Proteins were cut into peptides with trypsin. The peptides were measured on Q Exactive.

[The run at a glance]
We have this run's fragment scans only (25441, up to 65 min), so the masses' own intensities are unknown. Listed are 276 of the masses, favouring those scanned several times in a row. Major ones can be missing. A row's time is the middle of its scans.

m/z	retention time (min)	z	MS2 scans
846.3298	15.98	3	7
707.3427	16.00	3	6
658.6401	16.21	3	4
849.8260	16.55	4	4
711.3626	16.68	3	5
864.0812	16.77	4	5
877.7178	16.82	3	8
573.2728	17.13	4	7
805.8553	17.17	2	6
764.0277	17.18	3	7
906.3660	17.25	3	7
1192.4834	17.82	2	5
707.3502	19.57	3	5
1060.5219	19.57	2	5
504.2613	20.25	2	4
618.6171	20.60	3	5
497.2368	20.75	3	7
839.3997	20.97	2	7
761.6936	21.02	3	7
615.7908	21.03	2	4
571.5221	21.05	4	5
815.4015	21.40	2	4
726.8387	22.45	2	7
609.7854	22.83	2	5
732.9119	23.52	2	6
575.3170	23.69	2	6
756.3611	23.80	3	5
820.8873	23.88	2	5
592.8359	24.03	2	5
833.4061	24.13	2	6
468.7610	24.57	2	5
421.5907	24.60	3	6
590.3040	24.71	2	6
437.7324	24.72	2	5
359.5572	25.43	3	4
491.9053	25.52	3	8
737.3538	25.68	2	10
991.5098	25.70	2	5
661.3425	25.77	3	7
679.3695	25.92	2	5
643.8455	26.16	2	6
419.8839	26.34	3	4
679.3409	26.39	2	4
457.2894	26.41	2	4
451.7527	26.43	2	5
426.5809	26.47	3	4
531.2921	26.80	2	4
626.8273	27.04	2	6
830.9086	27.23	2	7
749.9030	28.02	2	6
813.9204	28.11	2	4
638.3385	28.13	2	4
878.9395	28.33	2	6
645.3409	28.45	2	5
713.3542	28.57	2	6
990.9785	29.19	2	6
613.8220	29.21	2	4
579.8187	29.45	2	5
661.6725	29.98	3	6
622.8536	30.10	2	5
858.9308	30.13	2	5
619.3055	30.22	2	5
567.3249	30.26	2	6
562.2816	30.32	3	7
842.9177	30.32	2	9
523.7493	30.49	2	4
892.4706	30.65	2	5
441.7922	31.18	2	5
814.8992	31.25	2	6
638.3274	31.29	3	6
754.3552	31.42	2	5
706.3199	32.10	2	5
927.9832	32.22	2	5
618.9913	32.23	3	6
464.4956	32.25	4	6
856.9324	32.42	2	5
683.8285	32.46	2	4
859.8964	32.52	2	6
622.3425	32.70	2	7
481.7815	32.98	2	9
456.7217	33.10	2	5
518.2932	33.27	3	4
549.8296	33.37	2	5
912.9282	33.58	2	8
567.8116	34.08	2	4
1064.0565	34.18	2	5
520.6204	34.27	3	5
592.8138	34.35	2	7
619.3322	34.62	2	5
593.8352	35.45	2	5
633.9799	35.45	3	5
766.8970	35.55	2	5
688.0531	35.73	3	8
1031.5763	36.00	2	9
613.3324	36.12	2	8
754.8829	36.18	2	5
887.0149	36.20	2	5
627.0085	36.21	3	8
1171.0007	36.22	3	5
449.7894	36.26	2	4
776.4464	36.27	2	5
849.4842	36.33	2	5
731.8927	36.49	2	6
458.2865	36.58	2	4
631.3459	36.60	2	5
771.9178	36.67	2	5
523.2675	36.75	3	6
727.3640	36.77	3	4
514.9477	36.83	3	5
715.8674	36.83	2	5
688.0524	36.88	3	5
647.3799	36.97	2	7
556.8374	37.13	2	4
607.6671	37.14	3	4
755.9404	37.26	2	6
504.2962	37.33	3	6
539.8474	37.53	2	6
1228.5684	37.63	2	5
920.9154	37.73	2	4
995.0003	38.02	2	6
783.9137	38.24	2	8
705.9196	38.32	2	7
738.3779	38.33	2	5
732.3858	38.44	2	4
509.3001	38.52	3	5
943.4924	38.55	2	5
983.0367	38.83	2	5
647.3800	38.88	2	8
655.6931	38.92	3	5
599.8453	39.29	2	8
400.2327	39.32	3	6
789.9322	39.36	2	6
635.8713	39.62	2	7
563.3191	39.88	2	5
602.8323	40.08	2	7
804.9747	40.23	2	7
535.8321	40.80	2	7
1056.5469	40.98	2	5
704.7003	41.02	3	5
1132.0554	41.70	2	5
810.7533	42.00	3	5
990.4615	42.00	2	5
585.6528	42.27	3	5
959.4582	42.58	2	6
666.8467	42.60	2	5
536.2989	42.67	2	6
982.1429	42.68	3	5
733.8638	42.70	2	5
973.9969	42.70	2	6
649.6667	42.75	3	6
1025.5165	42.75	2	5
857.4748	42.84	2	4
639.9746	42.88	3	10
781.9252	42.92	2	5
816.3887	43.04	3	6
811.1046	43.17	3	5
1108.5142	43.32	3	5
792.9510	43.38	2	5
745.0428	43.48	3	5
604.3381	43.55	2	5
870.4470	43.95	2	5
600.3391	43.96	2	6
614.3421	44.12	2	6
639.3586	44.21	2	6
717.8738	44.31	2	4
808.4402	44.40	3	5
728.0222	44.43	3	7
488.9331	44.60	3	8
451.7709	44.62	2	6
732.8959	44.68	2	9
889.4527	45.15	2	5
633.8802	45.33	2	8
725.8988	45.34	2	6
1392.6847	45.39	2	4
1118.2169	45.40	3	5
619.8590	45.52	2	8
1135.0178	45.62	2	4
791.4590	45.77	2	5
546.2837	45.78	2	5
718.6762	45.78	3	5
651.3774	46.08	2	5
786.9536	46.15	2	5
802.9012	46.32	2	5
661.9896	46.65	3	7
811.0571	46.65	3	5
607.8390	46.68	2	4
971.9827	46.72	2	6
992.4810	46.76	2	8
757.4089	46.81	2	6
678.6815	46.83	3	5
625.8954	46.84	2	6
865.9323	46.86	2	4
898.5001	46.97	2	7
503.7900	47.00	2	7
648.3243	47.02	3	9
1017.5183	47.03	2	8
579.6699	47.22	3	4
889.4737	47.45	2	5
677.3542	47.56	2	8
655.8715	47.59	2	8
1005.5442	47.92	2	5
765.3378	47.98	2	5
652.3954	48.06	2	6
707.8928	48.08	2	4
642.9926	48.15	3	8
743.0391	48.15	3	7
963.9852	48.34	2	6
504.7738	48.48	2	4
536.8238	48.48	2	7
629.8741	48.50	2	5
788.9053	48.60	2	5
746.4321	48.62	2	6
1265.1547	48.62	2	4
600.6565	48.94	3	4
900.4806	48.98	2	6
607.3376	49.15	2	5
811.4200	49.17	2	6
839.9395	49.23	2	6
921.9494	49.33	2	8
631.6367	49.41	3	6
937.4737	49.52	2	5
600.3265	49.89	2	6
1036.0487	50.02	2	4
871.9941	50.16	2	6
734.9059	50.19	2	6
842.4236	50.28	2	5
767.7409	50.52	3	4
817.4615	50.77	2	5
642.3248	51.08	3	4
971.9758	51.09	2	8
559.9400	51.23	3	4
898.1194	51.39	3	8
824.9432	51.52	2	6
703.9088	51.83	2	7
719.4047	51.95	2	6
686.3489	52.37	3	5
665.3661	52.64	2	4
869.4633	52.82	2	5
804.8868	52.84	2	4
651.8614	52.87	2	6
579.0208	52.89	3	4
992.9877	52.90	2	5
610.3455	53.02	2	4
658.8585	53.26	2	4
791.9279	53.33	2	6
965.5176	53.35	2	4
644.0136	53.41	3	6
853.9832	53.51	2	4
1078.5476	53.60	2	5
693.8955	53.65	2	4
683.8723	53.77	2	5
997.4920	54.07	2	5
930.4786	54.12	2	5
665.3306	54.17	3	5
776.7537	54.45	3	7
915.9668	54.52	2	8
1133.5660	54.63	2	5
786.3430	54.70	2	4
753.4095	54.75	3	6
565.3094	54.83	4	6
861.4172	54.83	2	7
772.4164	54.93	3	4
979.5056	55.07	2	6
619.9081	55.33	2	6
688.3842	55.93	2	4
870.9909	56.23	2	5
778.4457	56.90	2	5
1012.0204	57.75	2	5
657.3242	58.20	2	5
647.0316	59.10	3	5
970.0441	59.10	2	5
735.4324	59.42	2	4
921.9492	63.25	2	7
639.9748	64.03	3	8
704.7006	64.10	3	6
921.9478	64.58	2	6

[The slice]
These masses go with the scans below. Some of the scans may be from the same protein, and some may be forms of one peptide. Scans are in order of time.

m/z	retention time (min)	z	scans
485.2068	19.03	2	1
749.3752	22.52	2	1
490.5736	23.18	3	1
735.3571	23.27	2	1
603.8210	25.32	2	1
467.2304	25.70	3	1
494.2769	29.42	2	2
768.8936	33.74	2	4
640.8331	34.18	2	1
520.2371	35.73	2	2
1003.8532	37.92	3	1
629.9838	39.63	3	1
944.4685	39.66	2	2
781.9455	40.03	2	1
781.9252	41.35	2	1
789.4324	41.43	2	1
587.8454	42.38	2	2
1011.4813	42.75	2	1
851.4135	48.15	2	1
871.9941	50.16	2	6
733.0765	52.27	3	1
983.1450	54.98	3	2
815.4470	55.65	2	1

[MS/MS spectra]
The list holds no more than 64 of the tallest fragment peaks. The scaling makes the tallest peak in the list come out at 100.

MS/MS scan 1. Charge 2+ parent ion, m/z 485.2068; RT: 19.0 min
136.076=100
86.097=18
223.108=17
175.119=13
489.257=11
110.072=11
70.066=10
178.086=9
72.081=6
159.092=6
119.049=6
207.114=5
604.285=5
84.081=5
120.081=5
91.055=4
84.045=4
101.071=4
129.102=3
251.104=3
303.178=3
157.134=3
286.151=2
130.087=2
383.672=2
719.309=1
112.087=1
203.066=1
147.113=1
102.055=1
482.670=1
Proposed peptide: YSDDWQR
ID confidence: very high, 99%
Marked peaks: {"Q-NH3 immonium": 84.045, "Q immonium": 101.071, "R-NH3 immonium": 112.087, "Y immonium": 136.076, "W immonium": 159.092, "y1": 175.119, "internal SD": 203.066, "a2": 223.108, "b2": 251.104, "y2-NH3": 286.151, "y2": 303.178, "y3": 489.257, "y4": 604.285, "y5": 719.309}

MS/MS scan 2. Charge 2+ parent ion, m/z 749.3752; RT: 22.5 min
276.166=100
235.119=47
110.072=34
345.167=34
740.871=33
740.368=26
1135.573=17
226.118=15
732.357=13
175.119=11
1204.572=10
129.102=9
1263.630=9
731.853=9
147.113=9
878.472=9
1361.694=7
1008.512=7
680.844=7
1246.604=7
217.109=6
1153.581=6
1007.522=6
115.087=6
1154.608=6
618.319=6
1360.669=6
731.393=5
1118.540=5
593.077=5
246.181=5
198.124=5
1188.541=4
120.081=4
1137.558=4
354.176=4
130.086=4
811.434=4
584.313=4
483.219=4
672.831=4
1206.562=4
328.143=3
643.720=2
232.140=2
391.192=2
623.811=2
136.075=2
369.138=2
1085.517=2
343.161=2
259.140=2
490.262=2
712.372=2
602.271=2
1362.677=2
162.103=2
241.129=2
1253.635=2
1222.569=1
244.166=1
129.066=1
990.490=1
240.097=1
Proposed peptide: HPQQEFLQVDTR
ID confidence: very high, 99%
Marked peaks: {"H immonium": 110.072, "F immonium": 120.081, "y1": 175.119, "internal PQ-CO": 198.124, "b2-H2O": 217.109, "internal PQ": 226.118, "b2": 235.119, "y2-NH3": 259.140, "y2": 276.166, "internal QVD": 343.161, "b3-H2O": 345.167, "internal PQQ": 354.176, "y3": 391.192, "internal PQQE": 483.219, "y4": 490.262, "b5-H2O": 602.271, "y5": 618.319, "y10-NH3++": 623.811, "y11++": 680.844, "prec-H2O++": 740.368, "prec-H2O++ isotope": 740.871, "y7": 878.472, "y8": 1007.522, "y9-NH3": 1118.540, "y9": 1135.573, "b10-H2O": 1204.572, "y10-NH3": 1246.604, "y10": 1263.630}

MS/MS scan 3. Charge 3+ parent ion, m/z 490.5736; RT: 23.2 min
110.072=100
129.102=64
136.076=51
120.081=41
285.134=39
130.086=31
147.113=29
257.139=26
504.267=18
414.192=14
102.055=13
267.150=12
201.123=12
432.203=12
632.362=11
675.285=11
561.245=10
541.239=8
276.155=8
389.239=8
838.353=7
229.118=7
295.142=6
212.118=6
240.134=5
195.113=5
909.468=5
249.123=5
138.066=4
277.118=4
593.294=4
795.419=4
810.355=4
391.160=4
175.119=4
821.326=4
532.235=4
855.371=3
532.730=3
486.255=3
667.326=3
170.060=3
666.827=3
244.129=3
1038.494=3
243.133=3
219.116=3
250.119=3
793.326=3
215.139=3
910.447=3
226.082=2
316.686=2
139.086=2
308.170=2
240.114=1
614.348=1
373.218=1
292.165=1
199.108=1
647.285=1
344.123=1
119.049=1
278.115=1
Proposed peptide: HFFENYKDLEK
ID confidence: very high, 99%
Marked peaks: {"E immonium": 102.055, "H immonium": 110.072, "F immonium": 120.081, "y1-H2O": 129.102, "y1-NH3": 130.086, "Y immonium": 136.076, "y1": 147.113, "internal DL-CO": 201.123, "internal LE-CO": 215.139, "internal DL": 229.118, "internal LE": 243.133, "internal KD": 244.129, "internal FE-CO": 249.123, "internal NY-CO": 250.119, "a2": 257.139, "internal FF-CO": 267.150, "y2": 276.155, "internal FE": 277.118, "internal NY": 278.115, "b2": 285.134, "internal YK": 292.165, "internal FF": 295.142, "y5-NH3++": 308.170, "y5++": 316.686, "y3": 389.239, "internal FEN": 391.160, "b3-H2O": 414.192, "b3": 432.203, "y4-H2O": 486.255, "y4": 504.267, "b8-H2O++": 532.235, "b8-NH3++": 532.730, "b8++": 541.239, "b4": 561.245, "y9++": 593.294, "y5-H2O": 614.348, "y5": 632.362, "y10++": 666.827, "y10++ isotope": 667.326, "b5": 675.285, "y6": 795.419, "a6": 810.355, "b6-NH3": 821.326, "b6": 838.353, "y7": 909.468}

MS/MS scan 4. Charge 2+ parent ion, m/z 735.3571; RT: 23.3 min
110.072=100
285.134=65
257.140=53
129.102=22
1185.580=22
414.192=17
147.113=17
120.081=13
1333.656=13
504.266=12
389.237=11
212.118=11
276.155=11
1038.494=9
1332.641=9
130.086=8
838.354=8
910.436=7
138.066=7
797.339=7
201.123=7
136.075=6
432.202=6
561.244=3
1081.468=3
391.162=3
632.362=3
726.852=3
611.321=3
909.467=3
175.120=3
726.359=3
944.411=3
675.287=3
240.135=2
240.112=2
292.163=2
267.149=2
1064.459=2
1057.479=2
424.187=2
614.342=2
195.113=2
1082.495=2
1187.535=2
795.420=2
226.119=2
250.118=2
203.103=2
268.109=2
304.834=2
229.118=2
The same neutral mass as scan 3, at another charge and at about the same time. Recurring here: that scan's b6, y1, y2, y3, y4, y5, y6 and y7.
Proposed peptide: HFFENYKDLEK
ID confidence: very high, 99%
Marked peaks: {"H immonium": 110.072, "F immonium": 120.081, "y1-H2O": 129.102, "y1-NH3": 130.086, "Y immonium": 136.075, "y1": 147.113, "internal DL-CO": 201.123, "internal DL": 229.118, "a2": 257.140, "y2": 276.155, "b2": 285.134, "internal YK": 292.163, "y3": 389.237, "internal FEN": 391.162, "b3-H2O": 414.192, "internal FFE": 424.187, "b3": 432.202, "y4": 504.266, "b4": 561.244, "y5-H2O": 614.342, "y5": 632.362, "b5": 675.287, "prec-H2O++": 726.359, "prec-NH3++": 726.852, "y6": 795.420, "b6": 838.354, "y7": 909.467, "b8-NH3": 1064.459, "b8": 1081.468, "y9": 1185.580, "y10": 1332.641}

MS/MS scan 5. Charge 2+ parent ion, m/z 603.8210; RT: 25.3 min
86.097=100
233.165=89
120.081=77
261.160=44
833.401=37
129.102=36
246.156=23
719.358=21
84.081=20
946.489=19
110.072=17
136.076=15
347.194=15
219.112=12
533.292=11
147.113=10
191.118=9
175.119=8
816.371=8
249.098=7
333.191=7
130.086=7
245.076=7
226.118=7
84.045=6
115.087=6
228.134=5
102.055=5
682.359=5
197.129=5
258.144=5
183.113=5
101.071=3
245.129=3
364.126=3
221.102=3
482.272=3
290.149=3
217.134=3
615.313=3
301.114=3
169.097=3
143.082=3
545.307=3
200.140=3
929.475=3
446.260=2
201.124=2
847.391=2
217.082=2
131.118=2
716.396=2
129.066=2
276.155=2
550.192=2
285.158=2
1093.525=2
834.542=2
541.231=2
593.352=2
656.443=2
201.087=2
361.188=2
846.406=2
Proposed peptide: LFINGESVAEK
ID confidence: very high, 99%
Marked peaks: {"E-H2O immonium": 84.045, "K-NH3 immonium": 84.081, "L/I immonium": 86.097, "E immonium": 102.055, "F immonium": 120.081, "y1-H2O": 129.102, "y1-NH3": 130.086, "y1": 147.113, "internal IN-CO": 200.140, "internal AE": 201.087, "internal ES": 217.082, "internal IN": 228.134, "a2": 233.165, "y2-H2O": 258.144, "b2": 261.160, "y2": 276.155, "internal ING": 285.158, "internal NGE": 301.114, "y3": 347.194, "y4": 446.260, "y5": 533.292, "b5": 545.307, "y7": 719.358, "y8-NH3": 816.371, "y8": 833.401, "y9": 946.489}

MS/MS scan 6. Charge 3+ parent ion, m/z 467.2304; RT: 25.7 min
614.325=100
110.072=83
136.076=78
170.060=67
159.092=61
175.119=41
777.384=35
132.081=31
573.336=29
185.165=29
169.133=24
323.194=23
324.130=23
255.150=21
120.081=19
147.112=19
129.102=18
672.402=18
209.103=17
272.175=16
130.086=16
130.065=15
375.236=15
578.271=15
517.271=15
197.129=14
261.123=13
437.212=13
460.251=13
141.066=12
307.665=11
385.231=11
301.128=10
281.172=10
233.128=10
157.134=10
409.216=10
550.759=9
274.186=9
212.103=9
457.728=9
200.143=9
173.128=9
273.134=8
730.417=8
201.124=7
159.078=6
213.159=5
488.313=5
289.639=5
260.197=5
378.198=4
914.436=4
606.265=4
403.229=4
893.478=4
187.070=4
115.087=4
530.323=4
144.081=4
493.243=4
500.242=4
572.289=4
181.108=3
Proposed peptide: WLDAHYPNVER
ID confidence: very high, 98%
Marked peaks: {"H immonium": 110.072, "Y immonium": 136.076, "internal DA-CO": 159.078, "W immonium": 159.092, "y1": 175.119, "internal AH-CO": 181.108, "internal DA": 187.070, "internal AH": 209.103, "internal PN": 212.103, "internal YP-CO": 233.128, "internal YP": 261.123, "a2": 272.175, "internal HY-CO": 273.134, "internal HY": 301.128, "y5++": 307.665, "internal DAH": 324.130, "y3": 403.229, "internal LDAH": 437.212, "y7++": 457.728, "y8++": 493.243, "y4-NH3": 500.242, "y4": 517.271, "y9++": 550.759, "y5": 614.325, "y6": 777.384, "y7": 914.436}

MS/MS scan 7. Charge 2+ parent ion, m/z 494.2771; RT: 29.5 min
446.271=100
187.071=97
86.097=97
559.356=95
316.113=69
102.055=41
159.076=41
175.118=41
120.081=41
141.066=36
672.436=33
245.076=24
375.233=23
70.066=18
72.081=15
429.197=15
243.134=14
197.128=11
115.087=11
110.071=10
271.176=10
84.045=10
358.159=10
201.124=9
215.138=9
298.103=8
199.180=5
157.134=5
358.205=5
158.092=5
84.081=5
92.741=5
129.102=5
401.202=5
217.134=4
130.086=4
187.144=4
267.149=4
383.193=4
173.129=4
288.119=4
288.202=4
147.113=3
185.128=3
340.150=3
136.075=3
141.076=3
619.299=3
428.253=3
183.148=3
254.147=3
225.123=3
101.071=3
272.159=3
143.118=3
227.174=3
Proposed peptide: ADELIASLR
ID confidence: very high, 99%
Marked peaks: {"E-H2O immonium": 84.045, "L/I immonium": 86.097, "E immonium": 102.055, "internal IA-CO": 157.134, "y1-NH3": 158.092, "a2": 159.076, "internal SL-CO": 173.129, "y1": 175.118, "internal IA": 185.128, "b2": 187.071, "internal LI-CO": 199.180, "internal SL": 201.124, "internal EL-CO": 215.138, "internal EL-H2O": 225.123, "internal LI": 227.174, "internal EL": 243.134, "internal DE": 245.076, "internal IAS-H2O": 254.147, "y2-NH3": 271.176, "internal IAS": 272.159, "a3": 288.119, "y2": 288.202, "b3-H2O": 298.103, "b3": 316.113, "internal DEL-H2O": 340.150, "internal DEL": 358.159, "y3-NH3": 358.205, "y3": 375.233, "a4": 401.202, "b4": 429.197, "y4": 446.271, "y5": 559.356, "y6": 672.436}

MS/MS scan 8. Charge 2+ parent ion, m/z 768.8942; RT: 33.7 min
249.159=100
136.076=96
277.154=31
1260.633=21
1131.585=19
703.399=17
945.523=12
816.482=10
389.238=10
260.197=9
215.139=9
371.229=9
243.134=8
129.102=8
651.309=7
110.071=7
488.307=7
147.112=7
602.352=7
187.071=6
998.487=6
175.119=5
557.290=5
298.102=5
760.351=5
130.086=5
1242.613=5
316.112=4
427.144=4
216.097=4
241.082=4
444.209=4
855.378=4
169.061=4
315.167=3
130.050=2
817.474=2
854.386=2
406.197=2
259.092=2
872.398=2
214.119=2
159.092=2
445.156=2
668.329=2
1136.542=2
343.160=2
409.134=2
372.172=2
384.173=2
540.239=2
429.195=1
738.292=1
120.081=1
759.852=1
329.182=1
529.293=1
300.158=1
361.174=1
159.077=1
Proposed peptide: YLEGEELTNVEIK
ID confidence: very high, 99%
Marked peaks: {"y1-H2O": 129.102, "y1-NH3": 130.086, "Y immonium": 136.076, "y1": 147.112, "internal EG-CO": 159.077, "internal EG-H2O": 169.061, "internal EG": 187.071, "internal NV": 214.119, "internal LT": 215.139, "internal TN": 216.097, "internal EE-H2O": 241.082, "internal LE": 243.134, "a2": 249.159, "internal EE": 259.092, "y2": 260.197, "b2": 277.154, "internal EGE-H2O": 298.102, "internal TNV": 315.167, "internal EGE": 316.112, "internal LTN": 329.182, "internal NVE": 343.160, "y3-H2O": 371.229, "y3": 389.238, "b3": 406.197, "internal LEGE": 429.195, "internal TNVE": 444.209, "internal EGEE": 445.156, "y4": 488.307, "y10-H2O++": 557.290, "y5": 602.352, "y6": 703.399, "y7": 816.482, "y8": 945.523, "y10": 1131.585, "y11-H2O": 1242.613, "y11": 1260.633}

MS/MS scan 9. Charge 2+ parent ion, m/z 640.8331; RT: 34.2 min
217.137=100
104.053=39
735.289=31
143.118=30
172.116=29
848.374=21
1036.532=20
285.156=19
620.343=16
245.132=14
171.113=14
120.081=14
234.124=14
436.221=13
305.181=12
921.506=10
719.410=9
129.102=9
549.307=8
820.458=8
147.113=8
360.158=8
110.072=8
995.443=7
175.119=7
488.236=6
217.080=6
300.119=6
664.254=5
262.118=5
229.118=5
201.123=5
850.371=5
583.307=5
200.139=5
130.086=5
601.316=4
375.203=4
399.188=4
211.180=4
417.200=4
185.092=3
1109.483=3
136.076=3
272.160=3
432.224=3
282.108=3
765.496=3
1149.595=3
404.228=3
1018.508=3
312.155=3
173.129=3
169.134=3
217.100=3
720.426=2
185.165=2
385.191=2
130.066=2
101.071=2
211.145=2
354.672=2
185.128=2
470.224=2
Proposed peptide: MLDTTVALMSAK
ID confidence: very high, 99%
Marked peaks: {"M immonium": 104.053, "y1-H2O": 129.102, "y1-NH3": 130.086, "internal VA-CO": 143.118, "y1": 147.113, "internal VA": 171.113, "internal AL": 185.128, "y2-H2O": 200.139, "y2-NH3": 201.123, "internal DT": 217.080, "a2": 217.137, "internal LD": 229.118, "b2": 245.132, "internal TVA": 272.160, "y3": 305.181, "b3": 360.158, "internal DTTV": 417.200, "y4": 436.221, "y5": 549.307, "y6": 620.343, "y7": 719.410, "y8": 820.458, "y9": 921.506, "y10": 1036.532}

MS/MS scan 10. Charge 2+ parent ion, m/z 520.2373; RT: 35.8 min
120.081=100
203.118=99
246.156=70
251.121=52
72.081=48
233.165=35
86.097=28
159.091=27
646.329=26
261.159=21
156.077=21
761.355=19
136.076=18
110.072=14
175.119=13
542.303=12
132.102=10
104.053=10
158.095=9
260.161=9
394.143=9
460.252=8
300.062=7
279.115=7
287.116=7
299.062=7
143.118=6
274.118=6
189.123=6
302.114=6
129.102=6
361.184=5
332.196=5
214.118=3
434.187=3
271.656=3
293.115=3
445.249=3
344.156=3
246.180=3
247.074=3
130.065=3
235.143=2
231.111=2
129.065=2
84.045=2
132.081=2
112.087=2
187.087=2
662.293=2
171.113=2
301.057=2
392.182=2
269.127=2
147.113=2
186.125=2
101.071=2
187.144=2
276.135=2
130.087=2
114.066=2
Proposed peptide: FMDWVDAR
ID confidence: very high, 99%
Marked peaks: {"V immonium": 72.081, "M immonium": 104.053, "R-NH3 immonium": 112.087, "F immonium": 120.081, "y1-NH3": 158.095, "W immonium": 159.091, "y1": 175.119, "y2": 246.156, "internal MD": 247.074, "a2": 251.121, "internal DW-CO": 274.118, "b2": 279.115, "internal DW": 302.114, "y3-NH3": 344.156, "y3": 361.184, "b3": 394.143, "y4": 460.252, "y5": 646.329, "y6": 761.355}

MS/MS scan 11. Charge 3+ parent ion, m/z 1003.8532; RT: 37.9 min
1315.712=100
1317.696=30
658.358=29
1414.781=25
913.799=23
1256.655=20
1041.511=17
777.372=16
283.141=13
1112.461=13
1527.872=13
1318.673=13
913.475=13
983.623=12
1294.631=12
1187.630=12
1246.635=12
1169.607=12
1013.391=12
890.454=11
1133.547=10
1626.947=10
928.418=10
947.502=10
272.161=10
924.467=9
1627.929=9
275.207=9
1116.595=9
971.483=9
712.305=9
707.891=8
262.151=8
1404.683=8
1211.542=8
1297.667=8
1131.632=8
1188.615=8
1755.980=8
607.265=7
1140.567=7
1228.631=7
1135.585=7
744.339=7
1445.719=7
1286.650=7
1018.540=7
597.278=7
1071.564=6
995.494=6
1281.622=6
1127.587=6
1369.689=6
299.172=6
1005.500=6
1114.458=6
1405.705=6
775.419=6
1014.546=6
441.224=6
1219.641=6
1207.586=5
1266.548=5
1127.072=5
Proposed peptide: VATPANWQDGDEVVIVPSLKDEEEIKK
ID confidence: very high, 99%
Marked peaks: {"b3": 272.161, "y2": 275.207, "internal PAN": 283.141, "internal PANWQ": 597.278, "y11++": 658.358, "y12++": 707.891, "internal PANWQD": 712.305, "y6": 775.419, "y7": 890.454, "y8": 1018.540, "y19++": 1071.564, "y20-NH3++": 1127.072, "y9": 1131.632, "y20++": 1135.585, "y21-H2O++": 1219.641, "y21++": 1228.631, "b12-H2O": 1266.548, "y11": 1315.712, "y24++": 1369.689, "y12": 1414.781, "y13": 1527.872, "y14": 1626.947}
Probable second peptide in the scan: TGNTDSLALENIGLETDSR, 2+, precursor 1003.49. Ions: y2 262.151, y5 607.265, y7 777.372, y10 1133.547, y11 1246.635

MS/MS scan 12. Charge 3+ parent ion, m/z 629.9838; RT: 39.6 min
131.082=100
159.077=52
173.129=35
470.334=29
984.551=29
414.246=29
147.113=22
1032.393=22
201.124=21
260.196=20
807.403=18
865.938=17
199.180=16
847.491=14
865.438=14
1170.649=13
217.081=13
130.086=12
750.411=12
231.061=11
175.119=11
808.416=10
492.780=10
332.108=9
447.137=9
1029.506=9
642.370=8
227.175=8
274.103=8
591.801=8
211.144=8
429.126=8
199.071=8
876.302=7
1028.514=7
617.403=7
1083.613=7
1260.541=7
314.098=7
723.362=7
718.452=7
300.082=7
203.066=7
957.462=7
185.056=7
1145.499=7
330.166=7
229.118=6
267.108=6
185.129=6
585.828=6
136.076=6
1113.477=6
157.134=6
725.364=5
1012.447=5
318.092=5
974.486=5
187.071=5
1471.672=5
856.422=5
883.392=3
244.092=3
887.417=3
Proposed peptide: SADDSELSVHETFPLLK
ID confidence: very high, 99%
Marked peaks: {"y1-NH3": 130.086, "a2": 131.082, "y1": 147.113, "b2": 159.077, "internal LS-CO": 173.129, "internal DS-H2O": 185.056, "internal AD": 187.071, "internal SE-H2O": 199.071, "internal LL-CO": 199.180, "internal LS": 201.124, "internal DS": 203.066, "internal PL": 211.144, "internal SE": 217.081, "internal LL": 227.175, "internal DD": 231.061, "y2": 260.196, "internal HE": 267.108, "b3": 274.103, "internal DDS-H2O": 300.082, "internal DSE-H2O": 314.098, "internal DDS": 318.092, "internal SEL": 330.166, "internal DSE": 332.108, "internal DDSE": 447.137, "y4": 470.334, "y8++": 492.780, "y10++": 585.828, "y5": 617.403, "y11++": 642.370, "y6": 718.452, "y13++": 750.411, "y7": 847.491, "y15-H2O++": 856.422, "y15++": 865.438, "y15++ isotope": 865.938, "y8": 984.551, "y9": 1083.613, "y10": 1170.649}

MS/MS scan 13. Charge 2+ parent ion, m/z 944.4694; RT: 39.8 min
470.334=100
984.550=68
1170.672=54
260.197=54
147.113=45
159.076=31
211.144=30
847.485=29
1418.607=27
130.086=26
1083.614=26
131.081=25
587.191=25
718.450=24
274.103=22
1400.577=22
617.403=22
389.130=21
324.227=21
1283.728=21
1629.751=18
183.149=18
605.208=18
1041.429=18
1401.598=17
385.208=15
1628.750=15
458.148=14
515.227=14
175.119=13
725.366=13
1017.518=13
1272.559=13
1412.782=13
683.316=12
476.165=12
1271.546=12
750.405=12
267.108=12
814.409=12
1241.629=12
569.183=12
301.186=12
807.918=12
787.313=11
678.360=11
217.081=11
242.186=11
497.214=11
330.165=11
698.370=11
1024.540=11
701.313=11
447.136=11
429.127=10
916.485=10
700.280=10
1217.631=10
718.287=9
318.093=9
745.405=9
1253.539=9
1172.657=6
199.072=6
Same neutral mass as scan 12, in a different charge state and at about the same time. Shared peaks include that scan's y4, y5, y6, y7, y8, y9, y10 and y13++.
Proposed peptide: SADDSELSVHETFPLLK
ID confidence: very high, 99%
Marked peaks: {"y1-NH3": 130.086, "a2": 131.081, "y1": 147.113, "b2": 159.076, "internal PL-CO": 183.149, "internal SE-H2O": 199.072, "internal PL": 211.144, "internal SE": 217.081, "y2-H2O": 242.186, "y2": 260.197, "internal HE": 267.108, "b3": 274.103, "internal DDS": 318.093, "internal PLL": 324.227, "internal SEL": 330.165, "b4": 389.130, "internal DDSE": 447.136, "b5-H2O": 458.148, "y4": 470.334, "b5": 476.165, "internal HETF": 515.227, "b6-H2O": 587.191, "b6": 605.208, "y5": 617.403, "y12-NH3++": 698.370, "b7-H2O": 700.280, "b7": 718.287, "y6": 718.450, "y13++": 750.405, "b8-H2O": 787.313, "y14++": 807.918, "y7": 847.485, "y8": 984.550, "b10": 1041.429, "y9": 1083.614, "y10": 1170.672, "b12-H2O": 1253.539, "b12": 1271.546, "b12 isotope": 1272.559, "y11": 1283.728, "b13-H2O": 1400.577, "y12": 1412.782, "b13": 1418.607, "b15": 1628.750, "b15 isotope": 1629.751}

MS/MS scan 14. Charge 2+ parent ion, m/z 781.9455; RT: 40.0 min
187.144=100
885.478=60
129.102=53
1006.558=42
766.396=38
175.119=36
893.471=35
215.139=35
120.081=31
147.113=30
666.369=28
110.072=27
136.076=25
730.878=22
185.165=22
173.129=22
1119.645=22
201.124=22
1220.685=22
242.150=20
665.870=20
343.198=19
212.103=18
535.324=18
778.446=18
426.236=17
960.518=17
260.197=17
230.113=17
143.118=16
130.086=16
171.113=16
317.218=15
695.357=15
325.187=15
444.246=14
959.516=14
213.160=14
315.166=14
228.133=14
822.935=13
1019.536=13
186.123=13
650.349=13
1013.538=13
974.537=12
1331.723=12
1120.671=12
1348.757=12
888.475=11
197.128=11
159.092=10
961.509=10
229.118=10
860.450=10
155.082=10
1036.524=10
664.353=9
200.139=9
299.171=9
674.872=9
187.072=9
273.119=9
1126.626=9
Proposed peptide: TIQTLIDKDAFGLK
ID confidence: very high, 99%
Marked peaks: {"F immonium": 120.081, "y1-H2O": 129.102, "y1-NH3": 130.086, "internal GL-CO": 143.118, "y1": 147.113, "internal GL": 171.113, "internal DA": 187.072, "a2": 187.144, "b2-H2O": 197.128, "internal ID-CO": 201.124, "internal QT-H2O": 212.103, "b2": 215.139, "internal ID": 229.118, "internal QT": 230.113, "internal IQ": 242.150, "y2": 260.197, "internal KDA": 315.166, "y3": 317.218, "b3-H2O": 325.187, "b3": 343.198, "b4-H2O": 426.236, "b4": 444.246, "y5": 535.324, "y6": 650.349, "y12-H2O++": 665.870, "y12-NH3++": 666.369, "y12++": 674.872, "y7": 778.446, "y8": 893.471, "y9": 1006.558, "y10": 1119.645, "y11": 1220.685, "y12-NH3": 1331.723, "y12": 1348.757}

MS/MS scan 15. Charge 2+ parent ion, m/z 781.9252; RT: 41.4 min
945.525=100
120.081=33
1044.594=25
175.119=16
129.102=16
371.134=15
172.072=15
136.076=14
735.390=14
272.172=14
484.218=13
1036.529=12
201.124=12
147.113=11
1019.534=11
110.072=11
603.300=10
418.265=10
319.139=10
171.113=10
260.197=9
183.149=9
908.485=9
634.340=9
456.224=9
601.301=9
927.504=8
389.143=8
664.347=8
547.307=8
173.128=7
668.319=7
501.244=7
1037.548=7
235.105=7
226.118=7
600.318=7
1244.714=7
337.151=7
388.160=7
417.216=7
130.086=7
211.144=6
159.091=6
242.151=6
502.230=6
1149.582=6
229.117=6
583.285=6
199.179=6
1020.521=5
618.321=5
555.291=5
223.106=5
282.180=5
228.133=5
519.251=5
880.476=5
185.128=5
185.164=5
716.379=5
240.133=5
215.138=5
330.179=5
Proposed peptide: GNFSLVPITSEGTLK
ID confidence: very high, 99%
Marked peaks: {"F immonium": 120.081, "y1-H2O": 129.102, "y1-NH3": 130.086, "y1": 147.113, "b2": 172.072, "internal SL-CO": 173.128, "internal PI-CO": 183.149, "internal SL": 201.124, "internal PI": 211.144, "internal IT": 215.138, "y2": 260.197, "b3": 319.139, "b4-H2O": 388.160, "b4-NH3": 389.143, "y4": 418.265, "b5-H2O": 501.244, "b5-NH3": 502.230, "b5": 519.251, "y5": 547.307, "b6-H2O": 600.318, "b6-NH3": 601.301, "b6": 618.321, "y6": 634.340, "y7": 735.390, "y9": 945.525, "y10": 1044.594, "y12": 1244.714}

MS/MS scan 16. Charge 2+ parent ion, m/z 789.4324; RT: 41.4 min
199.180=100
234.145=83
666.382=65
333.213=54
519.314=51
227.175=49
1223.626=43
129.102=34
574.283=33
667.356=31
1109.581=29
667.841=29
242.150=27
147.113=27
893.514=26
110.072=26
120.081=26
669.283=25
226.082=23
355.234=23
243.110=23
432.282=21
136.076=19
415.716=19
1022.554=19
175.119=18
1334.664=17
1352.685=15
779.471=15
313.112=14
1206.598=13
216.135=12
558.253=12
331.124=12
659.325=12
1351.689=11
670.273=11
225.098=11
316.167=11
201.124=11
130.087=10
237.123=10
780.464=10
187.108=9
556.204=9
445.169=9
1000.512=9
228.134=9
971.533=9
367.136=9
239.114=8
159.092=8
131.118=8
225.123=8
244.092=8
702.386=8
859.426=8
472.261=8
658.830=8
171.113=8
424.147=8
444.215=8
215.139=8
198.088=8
Proposed peptide: LLQNSENIFSVVSK
ID confidence: very high, 99%
Marked peaks: {"F immonium": 120.081, "y1-H2O": 129.102, "y1-NH3": 130.087, "y1": 147.113, "internal SV": 187.108, "a2": 199.180, "y2-H2O": 216.135, "internal EN-H2O": 226.082, "b2": 227.175, "internal NI": 228.134, "y2": 234.145, "internal LQ": 242.150, "internal QN": 243.110, "internal EN": 244.092, "internal NSE-H2O": 313.112, "internal NSE": 331.124, "y3": 333.213, "b3": 355.234, "y4": 432.282, "internal NSEN": 445.169, "y5": 519.314, "y6": 666.382, "y7": 779.471, "y8": 893.514, "y9": 1022.554, "y10": 1109.581, "y11-NH3": 1206.598, "y11": 1223.626, "y12-NH3": 1334.664, "y12": 1351.689, "y12 isotope": 1352.685}

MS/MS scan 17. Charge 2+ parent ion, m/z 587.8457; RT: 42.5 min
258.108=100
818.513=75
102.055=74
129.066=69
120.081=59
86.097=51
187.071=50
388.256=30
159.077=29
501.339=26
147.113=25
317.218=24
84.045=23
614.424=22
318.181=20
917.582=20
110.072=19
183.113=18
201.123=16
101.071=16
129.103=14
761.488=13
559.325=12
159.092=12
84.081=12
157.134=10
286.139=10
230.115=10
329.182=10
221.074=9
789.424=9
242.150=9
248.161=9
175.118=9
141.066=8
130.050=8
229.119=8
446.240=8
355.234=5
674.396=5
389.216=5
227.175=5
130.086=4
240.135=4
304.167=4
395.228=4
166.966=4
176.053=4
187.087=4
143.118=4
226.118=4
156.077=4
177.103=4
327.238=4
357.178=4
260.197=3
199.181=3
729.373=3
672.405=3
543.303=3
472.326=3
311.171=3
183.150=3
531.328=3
Proposed peptide: AGEVGFIIAGIK
ID confidence: very high, 99%
Marked peaks: {"E-H2O immonium": 84.045, "K-NH3 immonium": 84.081, "L/I immonium": 86.097, "a2": 101.071, "E immonium": 102.055, "F immonium": 120.081, "b2": 129.066, "y1-H2O": 129.103, "y1-NH3": 130.086, "y1": 147.113, "internal GE-CO": 159.077, "internal GE": 187.071, "internal II-CO": 199.181, "internal EV-CO": 201.123, "internal II": 227.175, "internal EV": 229.119, "a3": 230.115, "internal IAG": 242.150, "b3": 258.108, "y2": 260.197, "internal GEV": 286.139, "internal VGF": 304.167, "y3": 317.218, "internal GFI": 318.181, "a4": 329.182, "internal IIAG": 355.234, "b4": 357.178, "y4": 388.256, "y5": 501.339, "y6": 614.424, "y7": 761.488, "y8": 818.513, "y9": 917.582}

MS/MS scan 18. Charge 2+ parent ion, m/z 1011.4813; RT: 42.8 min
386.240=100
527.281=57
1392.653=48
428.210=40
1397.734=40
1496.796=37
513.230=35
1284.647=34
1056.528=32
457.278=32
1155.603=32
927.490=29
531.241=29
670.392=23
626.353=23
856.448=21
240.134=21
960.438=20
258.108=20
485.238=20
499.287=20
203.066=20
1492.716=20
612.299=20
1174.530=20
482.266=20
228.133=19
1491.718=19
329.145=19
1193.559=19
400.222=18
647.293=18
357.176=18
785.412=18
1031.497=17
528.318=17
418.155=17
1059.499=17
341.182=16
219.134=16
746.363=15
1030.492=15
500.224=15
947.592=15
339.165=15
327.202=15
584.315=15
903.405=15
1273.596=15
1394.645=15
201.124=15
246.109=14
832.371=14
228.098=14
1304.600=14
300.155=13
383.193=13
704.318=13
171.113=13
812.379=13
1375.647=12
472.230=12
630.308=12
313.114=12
Proposed peptide: GDTGSLVAQYHFGQAGVDSL
ID confidence: high, 90%
Marked peaks: {"y2-H2O": 201.124, "y2": 219.134, "internal AGV": 228.133, "a3": 246.109, "b4-H2O": 313.114, "b5": 418.155, "internal AQYH": 500.224, "b6-H2O": 513.230, "b6": 531.241, "b7-H2O": 612.299, "b7": 630.308, "y8": 746.363, "b9-NH3": 812.379, "y10": 1030.492, "y10 isotope": 1031.497, "y11": 1193.559, "y12-NH3": 1304.600, "y13": 1392.653, "y14": 1491.718, "y14 isotope": 1492.716}

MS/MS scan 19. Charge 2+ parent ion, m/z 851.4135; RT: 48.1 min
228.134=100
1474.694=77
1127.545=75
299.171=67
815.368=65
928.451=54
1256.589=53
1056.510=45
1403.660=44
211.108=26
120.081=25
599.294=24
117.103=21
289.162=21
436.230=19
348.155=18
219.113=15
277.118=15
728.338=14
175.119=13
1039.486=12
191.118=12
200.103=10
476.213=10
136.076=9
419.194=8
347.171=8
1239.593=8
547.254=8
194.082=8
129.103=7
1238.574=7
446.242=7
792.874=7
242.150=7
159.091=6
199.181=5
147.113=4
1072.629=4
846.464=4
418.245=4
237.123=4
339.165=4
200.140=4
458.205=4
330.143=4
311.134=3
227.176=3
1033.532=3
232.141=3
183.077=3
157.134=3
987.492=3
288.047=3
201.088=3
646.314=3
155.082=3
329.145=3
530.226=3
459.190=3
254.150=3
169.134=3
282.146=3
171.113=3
Proposed peptide: VQAFEAQLSEYFGGR
ID confidence: very high, 99%
Marked peaks: {"F immonium": 120.081, "Y immonium": 136.076, "y1": 175.119, "internal EA-H2O": 183.077, "internal AF-CO": 191.118, "internal QA": 200.103, "a2": 200.140, "internal EA": 201.088, "b2-NH3": 211.108, "internal AF": 219.113, "b2": 228.134, "y2": 232.141, "internal QL": 242.150, "internal FE": 277.118, "b3-NH3": 282.146, "y3": 289.162, "b3": 299.171, "internal EAQ-H2O": 311.134, "internal EAQ": 329.145, "internal AFE-H2O": 330.143, "internal QAF": 347.171, "internal AFE": 348.155, "a4": 418.245, "internal AFEA": 419.194, "y4": 436.230, "b4": 446.242, "internal QAFE": 476.213, "y5": 599.294, "b6": 646.314, "y6": 728.338, "y14-H2O++": 792.874, "y7": 815.368, "y8": 928.451, "y9-NH3": 1039.486, "y9": 1056.510, "y10": 1127.545, "y11-H2O": 1238.574, "y11": 1256.589, "y12": 1403.660, "y13": 1474.694}

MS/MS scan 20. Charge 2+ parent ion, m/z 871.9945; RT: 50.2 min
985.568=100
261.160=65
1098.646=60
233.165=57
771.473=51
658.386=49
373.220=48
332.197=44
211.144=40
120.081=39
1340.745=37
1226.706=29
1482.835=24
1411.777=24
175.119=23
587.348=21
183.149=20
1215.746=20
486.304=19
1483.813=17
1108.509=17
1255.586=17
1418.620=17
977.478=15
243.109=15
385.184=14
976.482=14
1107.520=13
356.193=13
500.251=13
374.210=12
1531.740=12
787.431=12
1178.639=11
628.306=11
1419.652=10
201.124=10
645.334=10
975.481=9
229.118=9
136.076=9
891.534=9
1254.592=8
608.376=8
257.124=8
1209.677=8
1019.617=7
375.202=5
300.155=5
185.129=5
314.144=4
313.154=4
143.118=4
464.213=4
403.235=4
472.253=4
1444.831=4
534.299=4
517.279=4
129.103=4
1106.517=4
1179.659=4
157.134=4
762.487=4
Proposed peptide: FLAANQIDVLATLPTR
ID confidence: very high, 99%
Marked peaks: {"F immonium": 120.081, "internal LA-CO": 157.134, "y1": 175.119, "internal LP-CO": 183.149, "internal LA": 185.129, "internal ID-CO": 201.124, "internal LP": 211.144, "internal ID": 229.118, "a2": 233.165, "internal NQ": 243.109, "internal AAN": 257.124, "b2": 261.160, "internal ANQ": 314.144, "b3": 332.197, "y3-NH3": 356.193, "y3": 373.220, "internal AANQ": 385.184, "b4": 403.235, "y4": 486.304, "b5-NH3": 500.251, "b5": 517.279, "y5": 587.348, "b6-NH3": 628.306, "b6": 645.334, "y6": 658.386, "y7": 771.473, "y9": 985.568, "y10": 1098.646, "y11-NH3": 1209.677, "y11": 1226.706, "y12": 1340.745, "y13": 1411.777, "y14": 1482.835}

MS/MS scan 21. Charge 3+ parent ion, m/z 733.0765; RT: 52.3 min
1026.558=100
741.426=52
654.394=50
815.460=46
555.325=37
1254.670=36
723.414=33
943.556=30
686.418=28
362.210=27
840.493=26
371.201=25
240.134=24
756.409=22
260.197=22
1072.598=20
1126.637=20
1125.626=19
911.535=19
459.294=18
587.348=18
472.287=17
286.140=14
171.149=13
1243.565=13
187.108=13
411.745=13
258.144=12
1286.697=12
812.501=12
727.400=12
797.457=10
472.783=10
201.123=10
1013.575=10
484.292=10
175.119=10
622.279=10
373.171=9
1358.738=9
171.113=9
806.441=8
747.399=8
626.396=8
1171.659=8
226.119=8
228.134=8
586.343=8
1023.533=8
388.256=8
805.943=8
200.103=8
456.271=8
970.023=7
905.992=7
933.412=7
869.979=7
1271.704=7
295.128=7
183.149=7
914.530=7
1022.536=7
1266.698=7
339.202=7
Proposed peptide: RVDLAVSVADVEKEVQAQLK
ID confidence: very high, 99%
Marked peaks: {"internal AV": 171.113, "internal VS": 187.108, "internal QA": 200.103, "internal VQ": 228.134, "internal EK-H2O": 240.134, "internal EK": 258.144, "y2": 260.197, "internal VAD": 286.140, "b7-H2O++": 362.210, "b3": 371.201, "internal SVAD": 373.171, "y3": 388.256, "b8-H2O++": 411.745, "b9++": 456.271, "y4": 459.294, "y8++": 472.287, "b4": 484.292, "b5": 555.325, "y10++": 586.343, "y5": 587.348, "a6": 626.396, "b6": 654.394, "y6": 686.418, "b7-H2O": 723.414, "prec-NH3+++": 727.400, "b7": 741.426, "b14-H2O++": 747.399, "b14++": 756.409, "y7-H2O": 797.457, "b15++": 805.943, "b15++ isotope": 806.441, "a8": 812.501, "y7": 815.460, "b8": 840.493, "b16++": 869.979, "b9": 911.535, "y8": 943.556, "b10": 1026.558, "y9": 1072.598, "b11": 1125.626, "b11 isotope": 1126.637, "y10": 1171.659, "b12": 1254.670, "y11": 1286.697}

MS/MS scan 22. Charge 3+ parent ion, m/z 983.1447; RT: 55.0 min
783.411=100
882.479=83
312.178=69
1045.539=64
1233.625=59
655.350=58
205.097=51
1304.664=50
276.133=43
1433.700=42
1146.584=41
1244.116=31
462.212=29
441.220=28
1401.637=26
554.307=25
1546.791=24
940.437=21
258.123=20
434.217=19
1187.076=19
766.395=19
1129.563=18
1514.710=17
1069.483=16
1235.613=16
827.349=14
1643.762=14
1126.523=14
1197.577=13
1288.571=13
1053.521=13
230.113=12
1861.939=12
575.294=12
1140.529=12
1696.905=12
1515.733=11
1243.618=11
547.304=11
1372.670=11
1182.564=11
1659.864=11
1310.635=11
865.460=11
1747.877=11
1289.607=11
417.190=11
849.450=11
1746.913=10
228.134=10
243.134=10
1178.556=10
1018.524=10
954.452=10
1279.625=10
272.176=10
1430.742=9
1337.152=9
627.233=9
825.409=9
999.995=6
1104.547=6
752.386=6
Proposed peptide: GFAWLDTGTHDSLLEASTYVQTIEHR
ID confidence: very high, 99%
Marked peaks: {"b2": 205.097, "internal VQ": 228.134, "internal QT": 230.113, "internal LE": 243.134, "b3-H2O": 258.123, "b3": 276.133, "y2": 312.178, "a4": 434.217, "y3": 441.220, "b4": 462.212, "a5": 547.304, "y4": 554.307, "b5": 575.294, "y5": 655.350, "y6-NH3": 766.395, "y6": 783.411, "y7-NH3": 865.460, "y7": 882.479, "y17++": 999.995, "y8": 1045.539, "y20++": 1129.563, "y9": 1146.584, "y21-NH3++": 1178.556, "y21++": 1187.076, "b22++": 1197.577, "y10": 1233.625, "y22++": 1243.618, "y22++ isotope": 1244.116, "b12": 1288.571, "y11": 1304.664, "b13": 1401.637, "y12": 1433.700, "b14": 1514.710, "y13": 1546.791, "b15": 1643.762, "y14": 1659.864, "y15": 1746.913, "y16": 1861.939}

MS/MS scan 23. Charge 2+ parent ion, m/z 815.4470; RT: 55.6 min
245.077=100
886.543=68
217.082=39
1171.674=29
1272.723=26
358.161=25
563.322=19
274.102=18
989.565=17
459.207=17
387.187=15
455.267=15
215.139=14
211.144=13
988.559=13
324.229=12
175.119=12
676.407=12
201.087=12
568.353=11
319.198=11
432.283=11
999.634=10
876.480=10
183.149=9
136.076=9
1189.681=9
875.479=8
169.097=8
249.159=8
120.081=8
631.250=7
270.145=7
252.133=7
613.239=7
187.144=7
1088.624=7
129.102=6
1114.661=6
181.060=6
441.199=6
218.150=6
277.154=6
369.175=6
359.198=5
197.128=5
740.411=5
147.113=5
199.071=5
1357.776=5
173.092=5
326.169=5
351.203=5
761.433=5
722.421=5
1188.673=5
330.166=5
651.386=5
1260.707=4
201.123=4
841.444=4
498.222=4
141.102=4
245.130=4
Proposed peptide: DELTGDIPIIMLTAK
ID confidence: high, 90%
Marked peaks: {"y1-H2O": 129.102, "y1": 147.113, "internal TA": 173.092, "internal IP-CO": 183.149, "internal LT-CO": 187.144, "internal LT-H2O": 197.128, "y2-NH3": 201.123, "internal IP": 211.144, "internal LT": 215.139, "a2": 217.082, "y2": 218.150, "b2": 245.077, "internal IM": 245.130, "internal TGD": 274.102, "y3": 319.198, "internal IPI": 324.229, "internal DIP": 326.169, "a3": 330.166, "b3": 358.161, "internal LTGD": 387.187, "y4": 432.283, "b4-H2O": 441.199, "internal PIIM": 455.267, "b4": 459.207, "b5-H2O": 498.222, "y5": 563.322, "internal PIIML": 568.353, "y6": 676.407, "y8": 886.543, "y9": 999.634, "y10": 1114.661, "y11": 1171.674, "y12": 1272.723}

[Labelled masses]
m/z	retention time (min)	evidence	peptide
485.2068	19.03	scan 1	YSDDWQR
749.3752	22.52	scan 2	HPQQEFLQVDTR
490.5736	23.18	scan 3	HFFENYKDLEK
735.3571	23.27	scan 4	HFFENYKDLEK
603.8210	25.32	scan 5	LFINGESVAEK
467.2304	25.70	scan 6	WLDAHYPNVER
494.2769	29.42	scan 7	ADELIASLR
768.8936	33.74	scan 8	YLEGEELTNVEIK
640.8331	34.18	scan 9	MLDTTVALMSAK
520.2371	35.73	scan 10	FMDWVDAR
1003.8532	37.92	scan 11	VATPANWQDGDEVVIVPSLKDEEEIKK
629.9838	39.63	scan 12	SADDSELSVHETFPLLK
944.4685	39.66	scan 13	SADDSELSVHETFPLLK
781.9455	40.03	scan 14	TIQTLIDKDAFGLK
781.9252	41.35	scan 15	GNFSLVPITSEGTLK
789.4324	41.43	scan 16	LLQNSENIFSVVSK
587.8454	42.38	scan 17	AGEVGFIIAGIK
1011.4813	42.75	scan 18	GDTGSLVAQYHFGQAGVDSL
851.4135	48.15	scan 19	VQAFEAQLSEYFGGR
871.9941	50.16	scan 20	FLAANQIDVLATLPTR
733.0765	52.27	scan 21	RVDLAVSVADVEKEVQAQLK
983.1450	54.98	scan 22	GFAWLDTGTHDSLLEASTYVQTIEHR
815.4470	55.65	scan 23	DELTGDIPIIMLTAK